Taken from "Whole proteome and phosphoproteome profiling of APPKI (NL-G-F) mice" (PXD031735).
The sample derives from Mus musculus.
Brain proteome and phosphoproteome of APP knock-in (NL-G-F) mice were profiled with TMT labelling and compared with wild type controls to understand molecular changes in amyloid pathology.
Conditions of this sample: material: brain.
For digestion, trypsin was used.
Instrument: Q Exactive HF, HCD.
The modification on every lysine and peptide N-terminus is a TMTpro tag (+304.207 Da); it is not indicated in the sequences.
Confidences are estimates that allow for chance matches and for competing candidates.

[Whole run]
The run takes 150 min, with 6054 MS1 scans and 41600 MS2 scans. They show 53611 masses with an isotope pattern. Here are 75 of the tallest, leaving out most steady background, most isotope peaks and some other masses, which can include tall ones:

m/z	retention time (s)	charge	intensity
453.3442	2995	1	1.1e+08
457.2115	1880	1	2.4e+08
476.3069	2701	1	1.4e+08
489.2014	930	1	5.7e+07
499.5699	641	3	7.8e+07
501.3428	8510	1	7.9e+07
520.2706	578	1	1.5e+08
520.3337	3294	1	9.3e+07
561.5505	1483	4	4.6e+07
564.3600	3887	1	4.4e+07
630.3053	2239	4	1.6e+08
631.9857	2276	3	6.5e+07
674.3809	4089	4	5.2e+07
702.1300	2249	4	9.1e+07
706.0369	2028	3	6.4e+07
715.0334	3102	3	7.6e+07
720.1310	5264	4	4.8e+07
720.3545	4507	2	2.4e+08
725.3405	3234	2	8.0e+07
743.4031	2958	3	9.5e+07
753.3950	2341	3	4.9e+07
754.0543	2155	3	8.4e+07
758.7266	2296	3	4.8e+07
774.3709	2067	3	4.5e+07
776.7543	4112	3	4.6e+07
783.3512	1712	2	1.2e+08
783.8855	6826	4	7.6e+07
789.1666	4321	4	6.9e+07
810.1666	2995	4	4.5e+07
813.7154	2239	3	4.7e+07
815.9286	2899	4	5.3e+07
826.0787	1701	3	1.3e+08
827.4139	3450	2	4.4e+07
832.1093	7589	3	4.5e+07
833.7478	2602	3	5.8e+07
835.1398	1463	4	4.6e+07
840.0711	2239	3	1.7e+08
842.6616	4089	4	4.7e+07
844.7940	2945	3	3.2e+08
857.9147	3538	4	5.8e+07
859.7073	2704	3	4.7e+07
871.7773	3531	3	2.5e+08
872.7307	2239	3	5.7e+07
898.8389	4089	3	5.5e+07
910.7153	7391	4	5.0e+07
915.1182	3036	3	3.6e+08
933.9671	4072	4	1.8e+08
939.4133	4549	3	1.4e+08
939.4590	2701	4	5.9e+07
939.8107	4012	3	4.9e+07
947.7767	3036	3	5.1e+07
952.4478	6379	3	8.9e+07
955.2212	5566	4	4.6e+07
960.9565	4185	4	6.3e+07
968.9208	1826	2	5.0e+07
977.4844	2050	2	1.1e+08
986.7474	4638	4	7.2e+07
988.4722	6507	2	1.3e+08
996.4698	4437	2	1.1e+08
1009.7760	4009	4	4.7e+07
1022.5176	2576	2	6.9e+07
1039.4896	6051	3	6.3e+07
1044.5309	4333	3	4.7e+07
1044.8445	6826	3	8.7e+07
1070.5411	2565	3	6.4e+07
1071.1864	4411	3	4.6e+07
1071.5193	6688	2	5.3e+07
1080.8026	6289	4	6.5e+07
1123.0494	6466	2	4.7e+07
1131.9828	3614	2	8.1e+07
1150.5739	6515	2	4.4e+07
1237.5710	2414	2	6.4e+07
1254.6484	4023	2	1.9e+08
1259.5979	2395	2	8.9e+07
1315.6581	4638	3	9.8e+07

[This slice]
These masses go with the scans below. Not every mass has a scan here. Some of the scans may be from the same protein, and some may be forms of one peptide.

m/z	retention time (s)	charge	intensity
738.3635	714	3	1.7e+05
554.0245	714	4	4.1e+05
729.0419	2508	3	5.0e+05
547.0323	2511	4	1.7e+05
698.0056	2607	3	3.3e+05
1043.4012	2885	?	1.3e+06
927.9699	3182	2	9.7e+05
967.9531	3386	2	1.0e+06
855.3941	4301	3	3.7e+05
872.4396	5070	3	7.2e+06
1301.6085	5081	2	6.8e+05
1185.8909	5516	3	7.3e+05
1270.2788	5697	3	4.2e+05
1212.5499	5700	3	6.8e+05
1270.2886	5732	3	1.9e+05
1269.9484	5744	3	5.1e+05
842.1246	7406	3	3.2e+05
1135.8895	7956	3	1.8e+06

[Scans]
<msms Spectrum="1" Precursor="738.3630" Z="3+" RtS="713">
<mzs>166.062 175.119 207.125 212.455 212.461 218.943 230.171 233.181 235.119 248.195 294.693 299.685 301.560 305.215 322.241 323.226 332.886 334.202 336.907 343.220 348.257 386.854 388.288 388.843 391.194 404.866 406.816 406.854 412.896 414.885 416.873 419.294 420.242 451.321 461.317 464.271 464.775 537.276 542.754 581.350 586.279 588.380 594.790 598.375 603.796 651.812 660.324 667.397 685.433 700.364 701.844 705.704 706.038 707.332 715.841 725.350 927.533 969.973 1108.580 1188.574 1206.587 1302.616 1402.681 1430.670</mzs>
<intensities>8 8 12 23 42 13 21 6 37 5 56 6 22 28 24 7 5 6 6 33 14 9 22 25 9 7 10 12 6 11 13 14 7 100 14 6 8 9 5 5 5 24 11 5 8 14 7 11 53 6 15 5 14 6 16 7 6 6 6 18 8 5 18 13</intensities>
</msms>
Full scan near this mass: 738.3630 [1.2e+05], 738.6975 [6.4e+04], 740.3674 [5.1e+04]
Fragment annotation:
451.321	y1+
294.693	y2++
685.433	y3+
235.119	PH internal
343.220	y3++
305.215	whole tag
588.380	y2+
1188.574	b7-H3PO4+
715.841	b10-H3PO4++
461.317	b1+
651.812	b9-H3PO4++
1430.670	b10-H3PO4+
207.125	PH-CO internal
667.397	b3-H3PO4+
594.790	b7-H3PO4++
537.276	b6-H3PO4++
927.533	y6+
334.202	b3-H3PO4++
464.271	y6++
581.350	b2-NH3+
1302.616	b9-H3PO4+
705.704	parent-H3PO4+++
598.375	b2+
Peptide: RHS[Phospho]YENDGGQPHK (confidence 99%)
Protein: Nuclear cap-binding protein subunit 1 (Ncbp1, Q3UYV9)

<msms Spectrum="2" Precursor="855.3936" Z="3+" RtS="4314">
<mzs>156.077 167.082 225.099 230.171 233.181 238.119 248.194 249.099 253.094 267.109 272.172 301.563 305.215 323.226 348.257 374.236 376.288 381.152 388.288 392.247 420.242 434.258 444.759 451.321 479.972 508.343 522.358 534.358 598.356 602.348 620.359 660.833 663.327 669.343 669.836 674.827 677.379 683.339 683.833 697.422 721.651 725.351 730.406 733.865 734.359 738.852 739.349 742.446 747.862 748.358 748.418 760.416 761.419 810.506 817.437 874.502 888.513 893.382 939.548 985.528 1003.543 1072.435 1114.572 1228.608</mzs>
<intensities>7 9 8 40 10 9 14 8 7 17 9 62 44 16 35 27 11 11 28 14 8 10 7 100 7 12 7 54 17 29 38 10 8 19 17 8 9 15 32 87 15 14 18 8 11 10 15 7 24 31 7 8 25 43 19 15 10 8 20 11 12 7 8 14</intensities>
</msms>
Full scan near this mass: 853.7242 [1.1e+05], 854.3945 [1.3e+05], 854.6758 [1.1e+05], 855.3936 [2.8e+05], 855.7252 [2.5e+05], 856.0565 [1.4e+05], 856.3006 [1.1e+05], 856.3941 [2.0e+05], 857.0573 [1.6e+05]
Fragment annotation:
451.321	y1+
697.422	y3-CH4SO+
534.358	y2-CH4SO+
305.215	whole tag
810.506	y4-CH4SO+
620.359	b3+
683.833	y8-NH3++
602.348	b3-H2O+
761.419	y3+
939.548	y5-CH4SO+
817.437	b6-H3PO4+
730.406	b5-H2O+
598.356	y2+
874.502	y4+
683.339	y8-H2O++
392.247	b1+
1003.543	y5+
985.528	y5-H2O+
381.152	ENH internal
677.379	b4+
893.382	b13-H2O++
748.418	b5+
Peptide: SLDGAS[Phospho]VS[Phospho]ENHEIYM[Oxidation]K (confidence 99%)
Protein: Band 4.1-like protein 3 (Epb41l3, Q9WV92)

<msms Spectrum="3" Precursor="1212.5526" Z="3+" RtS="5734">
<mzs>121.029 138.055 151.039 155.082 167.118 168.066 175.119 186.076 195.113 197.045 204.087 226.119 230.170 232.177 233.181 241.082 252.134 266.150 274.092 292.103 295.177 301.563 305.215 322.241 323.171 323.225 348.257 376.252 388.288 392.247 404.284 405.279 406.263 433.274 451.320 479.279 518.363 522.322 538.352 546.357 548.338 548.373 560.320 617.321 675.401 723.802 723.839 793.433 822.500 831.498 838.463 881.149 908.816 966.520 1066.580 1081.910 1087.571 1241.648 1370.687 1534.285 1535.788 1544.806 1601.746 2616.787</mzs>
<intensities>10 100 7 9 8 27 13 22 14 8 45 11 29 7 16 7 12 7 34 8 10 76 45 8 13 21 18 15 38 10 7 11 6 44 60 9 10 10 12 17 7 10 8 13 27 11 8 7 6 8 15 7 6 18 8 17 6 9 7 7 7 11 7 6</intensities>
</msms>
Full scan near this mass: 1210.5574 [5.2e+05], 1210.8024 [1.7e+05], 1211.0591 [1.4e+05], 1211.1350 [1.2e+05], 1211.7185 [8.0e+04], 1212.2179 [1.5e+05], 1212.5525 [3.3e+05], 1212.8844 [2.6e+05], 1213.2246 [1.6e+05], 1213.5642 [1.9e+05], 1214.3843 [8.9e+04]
Fragment annotation:
451.320	y1+
305.215	whole tag
433.274	b1+
675.401	b3+
966.520	b5+
546.357	b2+
838.463	b4+
538.352	y2+
405.279	a1+
518.363	a2+
1241.648	b7+
1370.687	b8+
Peptide: QLEYQQFEDDKLS[Phospho]QRS[Phospho]S[Phospho]S[Phospho]SK (confidence 65%)
Protein: Band 4.1-like protein 3 (Epb41l3, Q9WV92), if the peptide is right

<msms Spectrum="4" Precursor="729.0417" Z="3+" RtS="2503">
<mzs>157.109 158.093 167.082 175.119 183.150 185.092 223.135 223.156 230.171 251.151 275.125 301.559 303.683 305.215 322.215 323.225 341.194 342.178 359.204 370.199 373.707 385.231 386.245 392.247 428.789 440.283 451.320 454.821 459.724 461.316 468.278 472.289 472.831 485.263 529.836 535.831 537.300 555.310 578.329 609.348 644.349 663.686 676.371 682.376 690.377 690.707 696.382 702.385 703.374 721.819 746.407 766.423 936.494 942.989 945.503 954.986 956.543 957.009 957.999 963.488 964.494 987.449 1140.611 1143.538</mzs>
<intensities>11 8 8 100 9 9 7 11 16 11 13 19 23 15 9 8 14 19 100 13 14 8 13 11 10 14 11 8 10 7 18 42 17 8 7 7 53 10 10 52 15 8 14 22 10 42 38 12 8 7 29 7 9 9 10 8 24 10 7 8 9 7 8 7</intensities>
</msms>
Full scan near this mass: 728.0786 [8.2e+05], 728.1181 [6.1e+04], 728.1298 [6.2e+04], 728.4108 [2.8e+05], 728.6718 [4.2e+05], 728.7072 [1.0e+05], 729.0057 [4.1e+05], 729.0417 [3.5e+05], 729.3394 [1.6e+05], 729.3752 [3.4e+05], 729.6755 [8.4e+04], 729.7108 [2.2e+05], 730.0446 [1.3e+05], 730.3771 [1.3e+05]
Fragment annotation:
175.119	y1+
696.382	parent-H3PO4+++
305.215	whole tag
386.245	b4-H3PO4++
157.109	y1-H2O+
957.009	b14-H3PO4++
459.724	y7++
322.215	b3-H3PO4++
158.093	y1-NH3+
461.316	b1+
223.135	y3++
Peptide: RLS[Phospho]QIGVENTEENRR (confidence 85%)
Protein: Fructose-bisphosphate aldolase C (Aldoc, P05063)

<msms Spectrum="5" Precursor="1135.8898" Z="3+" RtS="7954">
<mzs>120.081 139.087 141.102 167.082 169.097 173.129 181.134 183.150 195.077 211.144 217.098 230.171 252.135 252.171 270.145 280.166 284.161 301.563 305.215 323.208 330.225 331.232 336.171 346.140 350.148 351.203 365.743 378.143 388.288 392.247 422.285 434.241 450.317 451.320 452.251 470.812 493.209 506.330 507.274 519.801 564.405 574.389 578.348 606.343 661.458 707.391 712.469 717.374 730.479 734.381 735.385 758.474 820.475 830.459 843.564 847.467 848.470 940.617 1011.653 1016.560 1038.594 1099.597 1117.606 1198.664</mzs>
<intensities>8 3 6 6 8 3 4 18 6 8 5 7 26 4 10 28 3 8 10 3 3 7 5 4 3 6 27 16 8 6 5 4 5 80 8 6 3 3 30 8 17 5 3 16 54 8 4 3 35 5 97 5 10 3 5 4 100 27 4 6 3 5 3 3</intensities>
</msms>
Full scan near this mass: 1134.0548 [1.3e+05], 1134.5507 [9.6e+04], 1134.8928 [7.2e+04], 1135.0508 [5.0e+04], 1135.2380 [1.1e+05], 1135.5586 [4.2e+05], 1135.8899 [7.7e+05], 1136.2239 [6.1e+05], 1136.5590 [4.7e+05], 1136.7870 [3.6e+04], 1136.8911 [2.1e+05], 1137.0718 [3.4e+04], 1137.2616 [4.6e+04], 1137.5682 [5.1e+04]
Fragment annotation:
848.470	b5+
735.385	b4+
451.320	y1+
661.458	y3+
730.479	y4-H3PO4+
507.274	b2+
365.743	y4-H3PO4++
940.617	y6-H3PO4+
252.135	PAT-H2O internal
183.150	IP-CO internal
564.405	y2+
606.343	b3+
378.143	PLS[Phospho] internal
820.475	a5+
270.145	PAT internal
305.215	whole tag
169.097	PA internal
120.081	Imm-F
519.801	y6++
211.144	IP internal
707.391	a4+
331.232	y3++
141.102	PA-CO internal
470.812	y6-H3PO4++
1016.560	b7+
392.247	b1+
422.285	y5-H3PO4++
1099.597	b8-H2O+
843.564	y5-H3PO4+
1011.653	y7-H3PO4+
830.459	b5-H2O+
506.330	y7-H3PO4++
1198.664	b9-H2O+
717.374	b4-H2O+
1038.594	y6+
1117.606	b8+
578.348	a3+
Peptide: SDVEIPATVTAFSFEDDS[Phospho]APLS[Phospho]PLK at M+1 (confidence 40%); else SDVEIPATVT[Phospho]AFSFEDDSAPLS[Phospho]PLK at M+1 (confidence 30%); else SDVEIPATVTAFS[Phospho]FEDDSAPLS[Phospho]PLK at M+1 (confidence 25%)
Positional isomers that this scan does not fully resolve.
Protein: Gamma-adducin (Add3, Q9QYB5)

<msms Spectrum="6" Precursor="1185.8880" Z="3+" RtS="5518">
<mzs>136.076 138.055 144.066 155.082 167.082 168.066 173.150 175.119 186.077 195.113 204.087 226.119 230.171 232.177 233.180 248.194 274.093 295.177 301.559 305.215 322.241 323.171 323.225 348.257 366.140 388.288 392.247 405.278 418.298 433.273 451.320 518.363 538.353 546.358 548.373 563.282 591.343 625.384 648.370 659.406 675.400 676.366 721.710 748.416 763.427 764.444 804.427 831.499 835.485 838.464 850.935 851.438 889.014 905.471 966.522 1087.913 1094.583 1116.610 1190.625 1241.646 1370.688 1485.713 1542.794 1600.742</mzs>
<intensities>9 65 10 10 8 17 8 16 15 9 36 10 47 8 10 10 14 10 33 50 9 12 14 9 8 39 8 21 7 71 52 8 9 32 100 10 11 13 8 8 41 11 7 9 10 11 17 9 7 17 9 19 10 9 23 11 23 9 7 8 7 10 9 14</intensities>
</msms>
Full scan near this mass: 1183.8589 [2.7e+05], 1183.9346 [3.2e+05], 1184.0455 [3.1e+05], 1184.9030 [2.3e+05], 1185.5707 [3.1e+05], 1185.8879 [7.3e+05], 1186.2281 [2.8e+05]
Fragment annotation:
433.273	b1+
451.320	y1+
305.215	whole tag
675.400	b3+
546.358	b2+
1094.583	b6+
966.522	b5+
405.278	a1+
838.464	b4+
1600.742	b10+
625.384	y3+
1485.713	b9+
136.076	Imm-Y
538.353	y2+
1241.646	b7+
518.363	a2+
1370.688	b8+
Peptide: QLEYQQFEDDKLS[Phospho]QRS[Phospho]S[Phospho]SSK (confidence 90%)
Protein: Band 4.1-like protein 3 (Epb41l3, Q9WV92)

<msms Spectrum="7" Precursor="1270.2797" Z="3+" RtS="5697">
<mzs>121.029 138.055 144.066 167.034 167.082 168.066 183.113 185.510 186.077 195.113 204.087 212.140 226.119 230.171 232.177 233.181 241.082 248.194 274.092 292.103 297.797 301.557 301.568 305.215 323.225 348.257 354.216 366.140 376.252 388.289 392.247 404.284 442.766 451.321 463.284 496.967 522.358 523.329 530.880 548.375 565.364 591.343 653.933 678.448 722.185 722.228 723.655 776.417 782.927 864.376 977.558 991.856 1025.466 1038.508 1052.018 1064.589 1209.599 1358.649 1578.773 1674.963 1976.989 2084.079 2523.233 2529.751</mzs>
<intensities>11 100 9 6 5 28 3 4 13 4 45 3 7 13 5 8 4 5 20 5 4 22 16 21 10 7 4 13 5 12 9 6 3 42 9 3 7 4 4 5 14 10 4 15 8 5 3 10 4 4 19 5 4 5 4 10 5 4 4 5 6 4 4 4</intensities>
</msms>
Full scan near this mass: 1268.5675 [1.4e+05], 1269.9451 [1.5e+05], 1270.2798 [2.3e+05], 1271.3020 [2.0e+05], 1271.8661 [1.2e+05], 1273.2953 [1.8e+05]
Fragment annotation:
451.321	y1+
305.215	whole tag
977.558	y6+
678.448	y3+
565.364	y2+
776.417	b10-H3PO4++
1064.589	y7+
591.343	b3+
463.284	b2+
392.247	b1+
Peptide: SAQGT[Phospho]ESGKDSEQENGLGS[Phospho]LSPSDLNK at M+1 (confidence 35%); else SAQGTES[Phospho]GKDSEQENGLGS[Phospho]LSPSDLNK at M+1 (confidence 20%); else SAQGT[Phospho]ESGKDS[Phospho]EQENGLGSLSPSDLNK at M+1 (confidence 15%); else SAQGTES[Phospho]GKDS[Phospho]EQENGLGSLSPSDLNK at M+1 (confidence 10%)
Positional isomers that this scan does not fully resolve.
Protein: Telomerase-binding protein EST1A (Smg6, P61406), if the peptide is right

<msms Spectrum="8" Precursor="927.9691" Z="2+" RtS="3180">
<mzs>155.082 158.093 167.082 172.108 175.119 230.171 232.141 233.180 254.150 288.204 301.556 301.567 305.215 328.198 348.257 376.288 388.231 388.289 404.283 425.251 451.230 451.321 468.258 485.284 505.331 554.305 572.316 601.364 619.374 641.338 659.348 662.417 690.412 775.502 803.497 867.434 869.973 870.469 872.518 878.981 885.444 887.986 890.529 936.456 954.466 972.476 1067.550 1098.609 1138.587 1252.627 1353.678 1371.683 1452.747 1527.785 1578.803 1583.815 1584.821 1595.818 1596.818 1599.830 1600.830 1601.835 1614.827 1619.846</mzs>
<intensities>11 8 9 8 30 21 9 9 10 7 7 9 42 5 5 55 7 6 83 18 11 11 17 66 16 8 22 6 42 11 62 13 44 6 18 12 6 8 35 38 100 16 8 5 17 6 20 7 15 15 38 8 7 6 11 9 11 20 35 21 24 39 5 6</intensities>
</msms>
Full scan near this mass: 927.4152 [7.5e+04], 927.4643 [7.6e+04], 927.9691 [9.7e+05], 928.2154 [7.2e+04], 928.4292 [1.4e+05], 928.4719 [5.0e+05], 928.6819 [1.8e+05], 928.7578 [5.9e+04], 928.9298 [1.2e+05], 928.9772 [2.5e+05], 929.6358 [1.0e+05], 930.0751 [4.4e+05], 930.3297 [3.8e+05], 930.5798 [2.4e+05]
Fragment annotation:
885.444	y9+
404.283	b1+
485.284	y5+
659.348	y7+
376.288	a1+
690.412	b4+
619.374	b3+
305.215	whole tag
878.981	parent-H3PO4++
1353.678	y14-H3PO4+
872.518	b6-H3PO4+
175.119	y1+
572.316	y6+
1067.550	b7+
803.497	b5+
468.258	y5-NH3+
954.466	y10-H3PO4+
505.331	b2+
1252.627	y13-H3PO4+
1138.587	y12-H3PO4+
662.417	a4+
867.434	y9-H2O+
641.338	y7-H2O+
155.082	PG internal
254.150	PGV internal
232.141	y2+
554.305	y6-H2O+
158.093	y1-NH3+
1098.609	b8-H3PO4+
388.231	y4+
775.502	a5+
601.364	b3-H2O+
Peptide: VTNAIS[Phospho]PESSPGVGR (confidence 90%)
Protein: Pericentriolar material 1 protein (Pcm1, Q9R0L6)

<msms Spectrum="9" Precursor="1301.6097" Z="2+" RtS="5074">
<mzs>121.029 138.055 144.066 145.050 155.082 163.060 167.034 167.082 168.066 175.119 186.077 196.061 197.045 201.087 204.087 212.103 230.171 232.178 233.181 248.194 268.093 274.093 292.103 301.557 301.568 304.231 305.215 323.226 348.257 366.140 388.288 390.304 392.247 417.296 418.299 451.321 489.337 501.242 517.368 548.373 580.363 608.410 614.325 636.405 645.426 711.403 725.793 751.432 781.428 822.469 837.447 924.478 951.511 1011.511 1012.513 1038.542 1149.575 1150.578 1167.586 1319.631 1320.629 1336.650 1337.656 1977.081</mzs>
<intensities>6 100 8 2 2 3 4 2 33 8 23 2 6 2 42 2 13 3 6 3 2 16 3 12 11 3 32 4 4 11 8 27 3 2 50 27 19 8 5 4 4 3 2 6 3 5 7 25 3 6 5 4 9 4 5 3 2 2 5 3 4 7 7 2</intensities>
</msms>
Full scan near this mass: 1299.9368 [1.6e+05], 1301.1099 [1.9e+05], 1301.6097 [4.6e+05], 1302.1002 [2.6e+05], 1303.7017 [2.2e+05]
Fragment annotation:
418.299	b1+
305.215	whole tag
390.304	a1+
451.321	y1+
751.432	b4+
489.337	b2+
951.511	b6+
1337.656	y10-H3PO4+ M+1
1336.650	y10-H3PO4+
636.405	b3+
822.469	b5+
1167.586	b8+
837.447	y5-H3PO4+
711.403	y3+
1012.513	y7-H3PO4+ M+1
1011.511	y7-H3PO4+
580.363	y2+
924.478	y6-H3PO4+
1038.542	b7+
608.410	a3+
1150.578	b8-H2O+ M+1
1149.575	b8-H2O+
Peptide: IAFDAESEPNNSSGS[Phospho]MEK at M+1 (confidence 80%); else IAFDAESEPNNSS[Phospho]GSMEK at M+1 (confidence 15%)
Positional isomers that this scan does not fully resolve.
Protein: Engulfment and cell motility protein 1 (Elmo1, Q8BPU7)

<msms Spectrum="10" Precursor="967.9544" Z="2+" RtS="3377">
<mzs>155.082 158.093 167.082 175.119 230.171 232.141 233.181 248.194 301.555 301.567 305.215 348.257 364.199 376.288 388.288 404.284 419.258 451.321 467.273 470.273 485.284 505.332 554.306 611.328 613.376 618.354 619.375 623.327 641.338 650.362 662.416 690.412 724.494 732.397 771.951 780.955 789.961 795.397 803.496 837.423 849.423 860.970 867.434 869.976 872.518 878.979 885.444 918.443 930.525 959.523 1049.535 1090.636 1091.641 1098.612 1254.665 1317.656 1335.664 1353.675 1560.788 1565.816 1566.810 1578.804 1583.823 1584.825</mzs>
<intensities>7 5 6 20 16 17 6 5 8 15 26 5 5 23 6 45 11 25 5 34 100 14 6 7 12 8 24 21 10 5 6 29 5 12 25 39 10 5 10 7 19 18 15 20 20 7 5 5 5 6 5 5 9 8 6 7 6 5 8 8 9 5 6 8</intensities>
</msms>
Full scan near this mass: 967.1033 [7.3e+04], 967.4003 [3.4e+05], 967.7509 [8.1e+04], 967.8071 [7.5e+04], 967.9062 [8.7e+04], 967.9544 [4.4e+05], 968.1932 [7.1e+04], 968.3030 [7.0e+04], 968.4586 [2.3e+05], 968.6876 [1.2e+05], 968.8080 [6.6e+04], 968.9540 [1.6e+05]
Relative to scan 8, this peptide measures about 79.97 Da heavier. Shared peaks include that scan's b1+, b2+, b3+, b4+, b5+, y1+, y2+ and y5+.
Fragment annotation:
485.284	y5+
404.284	b1+
690.412	b4+
305.215	whole tag
619.375	b3+
376.288	a1+
175.119	y1+
872.518	b6-H3PO4+
232.141	y2+
867.434	y9-H3PO4+
505.332	b2+
803.496	b5+
641.338	y7-H3PO4+
1098.612	b8-H3PO4+
155.082	PG internal
662.416	a4+
554.306	y6-H3PO4+
158.093	y1-NH3+
1049.535	b7-H2O+
Peptide: VTNAIS[Phospho]PESS[Phospho]PGVGR (confidence 98%)
Protein: Pericentriolar material 1 protein (Pcm1, Q9R0L6)

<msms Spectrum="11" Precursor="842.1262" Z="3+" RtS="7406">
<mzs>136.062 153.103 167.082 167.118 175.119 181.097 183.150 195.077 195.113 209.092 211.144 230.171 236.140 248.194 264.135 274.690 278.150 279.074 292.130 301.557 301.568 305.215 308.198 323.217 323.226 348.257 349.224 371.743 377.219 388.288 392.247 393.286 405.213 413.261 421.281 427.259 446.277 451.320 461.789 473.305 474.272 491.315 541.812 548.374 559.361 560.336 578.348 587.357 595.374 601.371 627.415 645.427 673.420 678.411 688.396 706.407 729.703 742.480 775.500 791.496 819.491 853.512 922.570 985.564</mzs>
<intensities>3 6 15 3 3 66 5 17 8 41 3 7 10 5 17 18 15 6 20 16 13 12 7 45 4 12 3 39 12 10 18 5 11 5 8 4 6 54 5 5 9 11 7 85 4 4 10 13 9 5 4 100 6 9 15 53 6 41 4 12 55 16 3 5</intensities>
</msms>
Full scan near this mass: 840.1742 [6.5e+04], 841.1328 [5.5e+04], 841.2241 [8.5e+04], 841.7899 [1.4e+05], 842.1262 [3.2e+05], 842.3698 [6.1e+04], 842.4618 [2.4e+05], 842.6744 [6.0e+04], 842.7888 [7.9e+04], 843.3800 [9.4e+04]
Fragment annotation:
645.427	y3+
548.374	y2+
819.491	b5+
451.320	y1+
706.407	b4+
323.217	y3++
742.480	y4+
371.743	y4++
392.247	b1+
274.690	y2++
688.396	b4-H2O+
791.496	a5+
305.215	whole tag
491.315	b2+
578.348	b3+
678.411	a4+
421.281	PPLL internal
195.113	PP internal
308.198	PPL internal
279.074	PT[Phospho] internal
985.564	b7-H3PO4+
183.150	LP-CO internal
473.305	b2-H2O+
413.261	y5-H3PO4++
461.789	y6-H3PO4++
627.415	y3-H2O+
560.336	b3-H2O+
211.144	LP internal
922.570	y6-H3PO4+
167.118	PP-CO internal
Peptide: SVSQLPS[Phospho]PPLLPT[Phospho]PPPK at M+1 (confidence 99%)
Protein: Phosphatase and actin regulator 3 (Phactr3, Q8BYK5)

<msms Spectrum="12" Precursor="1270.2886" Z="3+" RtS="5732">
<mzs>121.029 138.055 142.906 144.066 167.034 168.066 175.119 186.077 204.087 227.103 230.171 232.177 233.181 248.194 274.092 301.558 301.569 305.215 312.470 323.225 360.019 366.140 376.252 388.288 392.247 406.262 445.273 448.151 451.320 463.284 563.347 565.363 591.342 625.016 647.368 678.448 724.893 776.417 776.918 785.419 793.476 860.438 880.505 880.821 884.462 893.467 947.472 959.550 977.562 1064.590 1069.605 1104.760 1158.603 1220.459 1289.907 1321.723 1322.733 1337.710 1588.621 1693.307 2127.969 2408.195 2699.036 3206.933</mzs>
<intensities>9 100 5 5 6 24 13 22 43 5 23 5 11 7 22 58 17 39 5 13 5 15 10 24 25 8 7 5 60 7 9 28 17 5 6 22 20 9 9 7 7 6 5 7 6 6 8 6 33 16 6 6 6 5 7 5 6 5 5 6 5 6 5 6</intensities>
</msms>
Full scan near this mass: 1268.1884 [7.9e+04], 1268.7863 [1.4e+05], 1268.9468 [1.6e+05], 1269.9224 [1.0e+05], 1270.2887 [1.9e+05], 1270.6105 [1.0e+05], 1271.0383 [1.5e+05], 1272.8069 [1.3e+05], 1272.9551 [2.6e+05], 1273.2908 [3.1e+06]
Fragment annotation:
451.320	y1+
305.215	whole tag
977.562	y6+
565.363	y2+
392.247	b1+
678.448	y3+
591.342	b3+
1064.590	y7+
776.918	b10-H3PO4++ M+1
563.347	a3+
776.417	b10-H3PO4++
947.472	b7-H3PO4+
445.273	b2-H2O+
793.476	y4+
463.284	b2+
959.550	y6-H2O+
1322.733	y10+ M+1
860.438	b6-H3PO4+
880.505	y5+
1321.723	y10+
Peptide: SAQGT[Phospho]ESGKDS[Phospho]EQENGLGSLSPSDLNK at M+1 (confidence 40%); else SAQGTES[Phospho]GKDS[Phospho]EQENGLGSLSPSDLNK at M+1 (confidence 20%); else SAQGT[Phospho]ESGKDSEQENGLGS[Phospho]LSPSDLNK at M+1 (confidence 15%); else SAQGTES[Phospho]GKDSEQENGLGS[Phospho]LSPSDLNK at M+1 (confidence 5%)
Positional isomers that this scan does not fully resolve.
Protein: Telomerase-binding protein EST1A (Smg6, P61406)

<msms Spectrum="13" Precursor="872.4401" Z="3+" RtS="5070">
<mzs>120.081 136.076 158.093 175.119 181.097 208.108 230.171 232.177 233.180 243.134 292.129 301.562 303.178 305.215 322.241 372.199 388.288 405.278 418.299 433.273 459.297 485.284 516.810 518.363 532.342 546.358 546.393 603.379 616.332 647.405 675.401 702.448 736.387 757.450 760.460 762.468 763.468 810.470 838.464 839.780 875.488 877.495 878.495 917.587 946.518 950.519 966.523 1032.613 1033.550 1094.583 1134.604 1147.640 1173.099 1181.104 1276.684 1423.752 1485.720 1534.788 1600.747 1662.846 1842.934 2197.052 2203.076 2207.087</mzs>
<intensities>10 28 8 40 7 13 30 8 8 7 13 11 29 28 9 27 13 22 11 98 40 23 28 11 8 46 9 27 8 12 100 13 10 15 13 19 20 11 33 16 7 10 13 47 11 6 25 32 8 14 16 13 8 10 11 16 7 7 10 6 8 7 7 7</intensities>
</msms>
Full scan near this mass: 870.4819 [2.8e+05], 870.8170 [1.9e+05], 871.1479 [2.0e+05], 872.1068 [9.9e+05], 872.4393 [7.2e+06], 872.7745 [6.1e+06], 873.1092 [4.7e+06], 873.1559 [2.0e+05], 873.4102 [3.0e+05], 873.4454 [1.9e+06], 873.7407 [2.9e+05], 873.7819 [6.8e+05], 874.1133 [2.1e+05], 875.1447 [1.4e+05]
Relative to scan 6, this peptide measures about 940.34 Da lighter. Recurring here: scan 6's b1+, b2+, b3+, b4+, b5+, b6+, b9+ and b10+.
Fragment annotation:
675.401	b3+
433.273	b1+
917.587	y5-H3PO4+
546.358	b2+
175.119	y1+
459.297	y5-H3PO4++
838.464	b4+
1032.613	y6-H3PO4+
303.178	y2+
516.810	y6-H3PO4++
136.076	Imm-Y
305.215	whole tag
372.199	y3-H3PO4+
966.523	b5+
485.284	y4-H3PO4+
405.278	a1+
839.780	parent-H3PO4+++
1423.752	y9-H3PO4+
1094.583	b6+
292.129	YQ internal
1147.640	y7-H3PO4+
647.405	a3+
518.363	a2+
810.470	a4+
1276.684	y8-H3PO4+
1600.747	b10+
120.081	Imm-F
546.393	KL internal
158.093	y1-NH3+
1842.934	y12-H3PO4+
1485.720	b9+
243.134	LE internal
Peptide: QLEYQQFEDDKLS[Phospho]QR (confidence 99%)
Protein: Band 4.1-like protein 3 (Epb41l3, Q9WV92)

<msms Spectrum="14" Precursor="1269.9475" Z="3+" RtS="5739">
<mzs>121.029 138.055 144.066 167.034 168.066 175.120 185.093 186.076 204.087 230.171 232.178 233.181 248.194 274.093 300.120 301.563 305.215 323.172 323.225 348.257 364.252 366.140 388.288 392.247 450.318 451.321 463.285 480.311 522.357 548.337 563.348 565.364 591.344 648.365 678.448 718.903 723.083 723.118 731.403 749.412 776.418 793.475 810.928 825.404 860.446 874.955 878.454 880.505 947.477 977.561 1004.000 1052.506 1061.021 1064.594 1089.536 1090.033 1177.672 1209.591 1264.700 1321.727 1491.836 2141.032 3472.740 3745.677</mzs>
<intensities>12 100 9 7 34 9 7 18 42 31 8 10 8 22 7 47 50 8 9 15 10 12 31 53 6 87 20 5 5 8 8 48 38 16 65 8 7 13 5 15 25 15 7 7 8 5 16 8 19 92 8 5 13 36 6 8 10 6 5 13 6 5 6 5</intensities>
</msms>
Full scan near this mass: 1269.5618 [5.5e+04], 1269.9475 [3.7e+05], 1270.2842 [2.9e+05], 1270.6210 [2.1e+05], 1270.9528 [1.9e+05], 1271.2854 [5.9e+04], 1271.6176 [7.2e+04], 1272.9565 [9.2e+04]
Fragment annotation:
977.561	y6+
451.321	y1+
678.448	y3+
392.247	b1+
305.215	whole tag
565.364	y2+
591.344	b3+
1064.594	y7+
776.418	b10-H3PO4++
463.285	b2+
947.477	b7-H3PO4+
878.454	b6+
648.365	b4+
749.412	b5+
793.475	y4+
1321.727	y10+
364.252	a1+
1177.672	y8+
563.348	a3+
548.337	y2-NH3+
860.446	b6-H2O+
718.903	b9-H3PO4++
880.505	y5+
300.120	PSD internal
825.404	b10++
185.093	SP internal
1491.836	y12+
1264.700	y9+
731.403	b5-H2O+
Peptide: SAQGTES[Phospho]GKDS[Phospho]EQENGLGSLSPSDLNK (confidence 99%)
Protein: Telomerase-binding protein EST1A (Smg6, P61406)

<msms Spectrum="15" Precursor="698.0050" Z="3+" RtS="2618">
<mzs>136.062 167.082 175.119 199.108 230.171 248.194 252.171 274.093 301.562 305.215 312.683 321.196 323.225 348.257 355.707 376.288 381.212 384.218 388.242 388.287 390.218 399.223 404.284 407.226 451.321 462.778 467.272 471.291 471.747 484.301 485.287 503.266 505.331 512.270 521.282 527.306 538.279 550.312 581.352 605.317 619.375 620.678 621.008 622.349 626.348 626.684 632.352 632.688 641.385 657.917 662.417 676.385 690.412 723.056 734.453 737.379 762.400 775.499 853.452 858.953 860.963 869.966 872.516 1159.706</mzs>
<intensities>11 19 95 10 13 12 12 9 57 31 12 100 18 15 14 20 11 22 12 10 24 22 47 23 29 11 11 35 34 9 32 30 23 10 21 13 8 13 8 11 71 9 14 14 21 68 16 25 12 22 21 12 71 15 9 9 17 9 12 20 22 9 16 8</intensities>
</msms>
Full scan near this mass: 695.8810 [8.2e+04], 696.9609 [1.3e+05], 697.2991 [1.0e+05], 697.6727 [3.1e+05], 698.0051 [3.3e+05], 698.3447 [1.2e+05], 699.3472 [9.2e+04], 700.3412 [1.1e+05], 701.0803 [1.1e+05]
Fragment annotation:
321.196	y6++
175.119	y1+
619.375	b3+
690.412	b4+
404.284	b1+
305.215	whole tag
505.331	b2+
399.223	y8-H3PO4++
662.417	a4+
376.288	a1+
872.516	b6-H3PO4+
355.707	y7-H3PO4++
527.306	y5-NH3+
312.683	y6-NH3++
641.385	y6+
388.242	y3+
467.272	PGVGR internal
512.270	y10-H3PO4++
Peptide: VTNAIS[Phospho]PESS[Phospho]PGVGRR at M+1 (confidence 90%)
Protein: Pericentriolar material 1 protein (Pcm1, Q9R0L6)

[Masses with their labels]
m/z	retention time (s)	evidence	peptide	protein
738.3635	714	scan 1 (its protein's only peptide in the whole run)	RHS[Phospho]YENDGGQPHK	Ncbp1 (rests on one peptide)
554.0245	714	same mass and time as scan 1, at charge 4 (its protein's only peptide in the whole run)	RHS[Phospho]YENDGGQPHK	Ncbp1 (rests on one peptide)
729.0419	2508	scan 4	RLS[Phospho]QIGVENTEENRR	Aldoc
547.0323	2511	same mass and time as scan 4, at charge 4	RLS[Phospho]QIGVENTEENRR	Aldoc
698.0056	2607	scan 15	VTNAIS[Phospho]PESS[Phospho]PGVGRR at M+1	Pcm1
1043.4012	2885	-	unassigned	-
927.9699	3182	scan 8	VTNAIS[Phospho]PESSPGVGR	Pcm1
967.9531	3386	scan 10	VTNAIS[Phospho]PESS[Phospho]PGVGR	Pcm1
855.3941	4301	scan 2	SLDGAS[Phospho]VS[Phospho]ENHEIYM[Oxidation]K	Epb41l3
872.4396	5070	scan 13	QLEYQQFEDDKLS[Phospho]QR	Epb41l3
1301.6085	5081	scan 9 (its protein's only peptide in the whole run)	IAFDAESEPNNSSGS[Phospho]MEK at M+1 (site uncertain)	Elmo1 (rests on one peptide)
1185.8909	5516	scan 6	QLEYQQFEDDKLS[Phospho]QRS[Phospho]S[Phospho]SSK	Epb41l3
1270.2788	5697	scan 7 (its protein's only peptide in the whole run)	SAQGT[Phospho]ESGKDSEQENGLGS[Phospho]LSPSDLNK at M+1 (only a guess)	Smg6, if the peptide is right (rests on one peptide)
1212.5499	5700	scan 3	QLEYQQFEDDKLS[Phospho]QRS[Phospho]S[Phospho]S[Phospho]SK (uncertain)	Epb41l3, if the peptide is right
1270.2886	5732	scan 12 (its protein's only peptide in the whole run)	SAQGT[Phospho]ESGKDS[Phospho]EQENGLGSLSPSDLNK at M+1 (site uncertain)	Smg6 (rests on one peptide)
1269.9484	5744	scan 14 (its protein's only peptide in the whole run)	SAQGTES[Phospho]GKDS[Phospho]EQENGLGSLSPSDLNK	Smg6 (rests on one peptide)
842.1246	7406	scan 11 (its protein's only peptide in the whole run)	SVSQLPS[Phospho]PPLLPT[Phospho]PPPK at M+1	Phactr3 (rests on one peptide)
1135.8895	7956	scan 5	SDVEIPATVTAFSFEDDS[Phospho]APLS[Phospho]PLK at M+1 (site uncertain)	Add3

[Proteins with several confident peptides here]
- Scans 2, 6 and 13: 3 peptides of Band 4.1-like protein 3 (Epb41l3, Q9WV92). These scans cover residues 84-103 and 451-466 of its 929 residues. Scan 3 may belong here too.
- Scans 8, 10 and 15: 2 peptides of Pericentriolar material 1 protein (Pcm1, Q9R0L6). These scans cover residues 60-75 of its 2025 residues.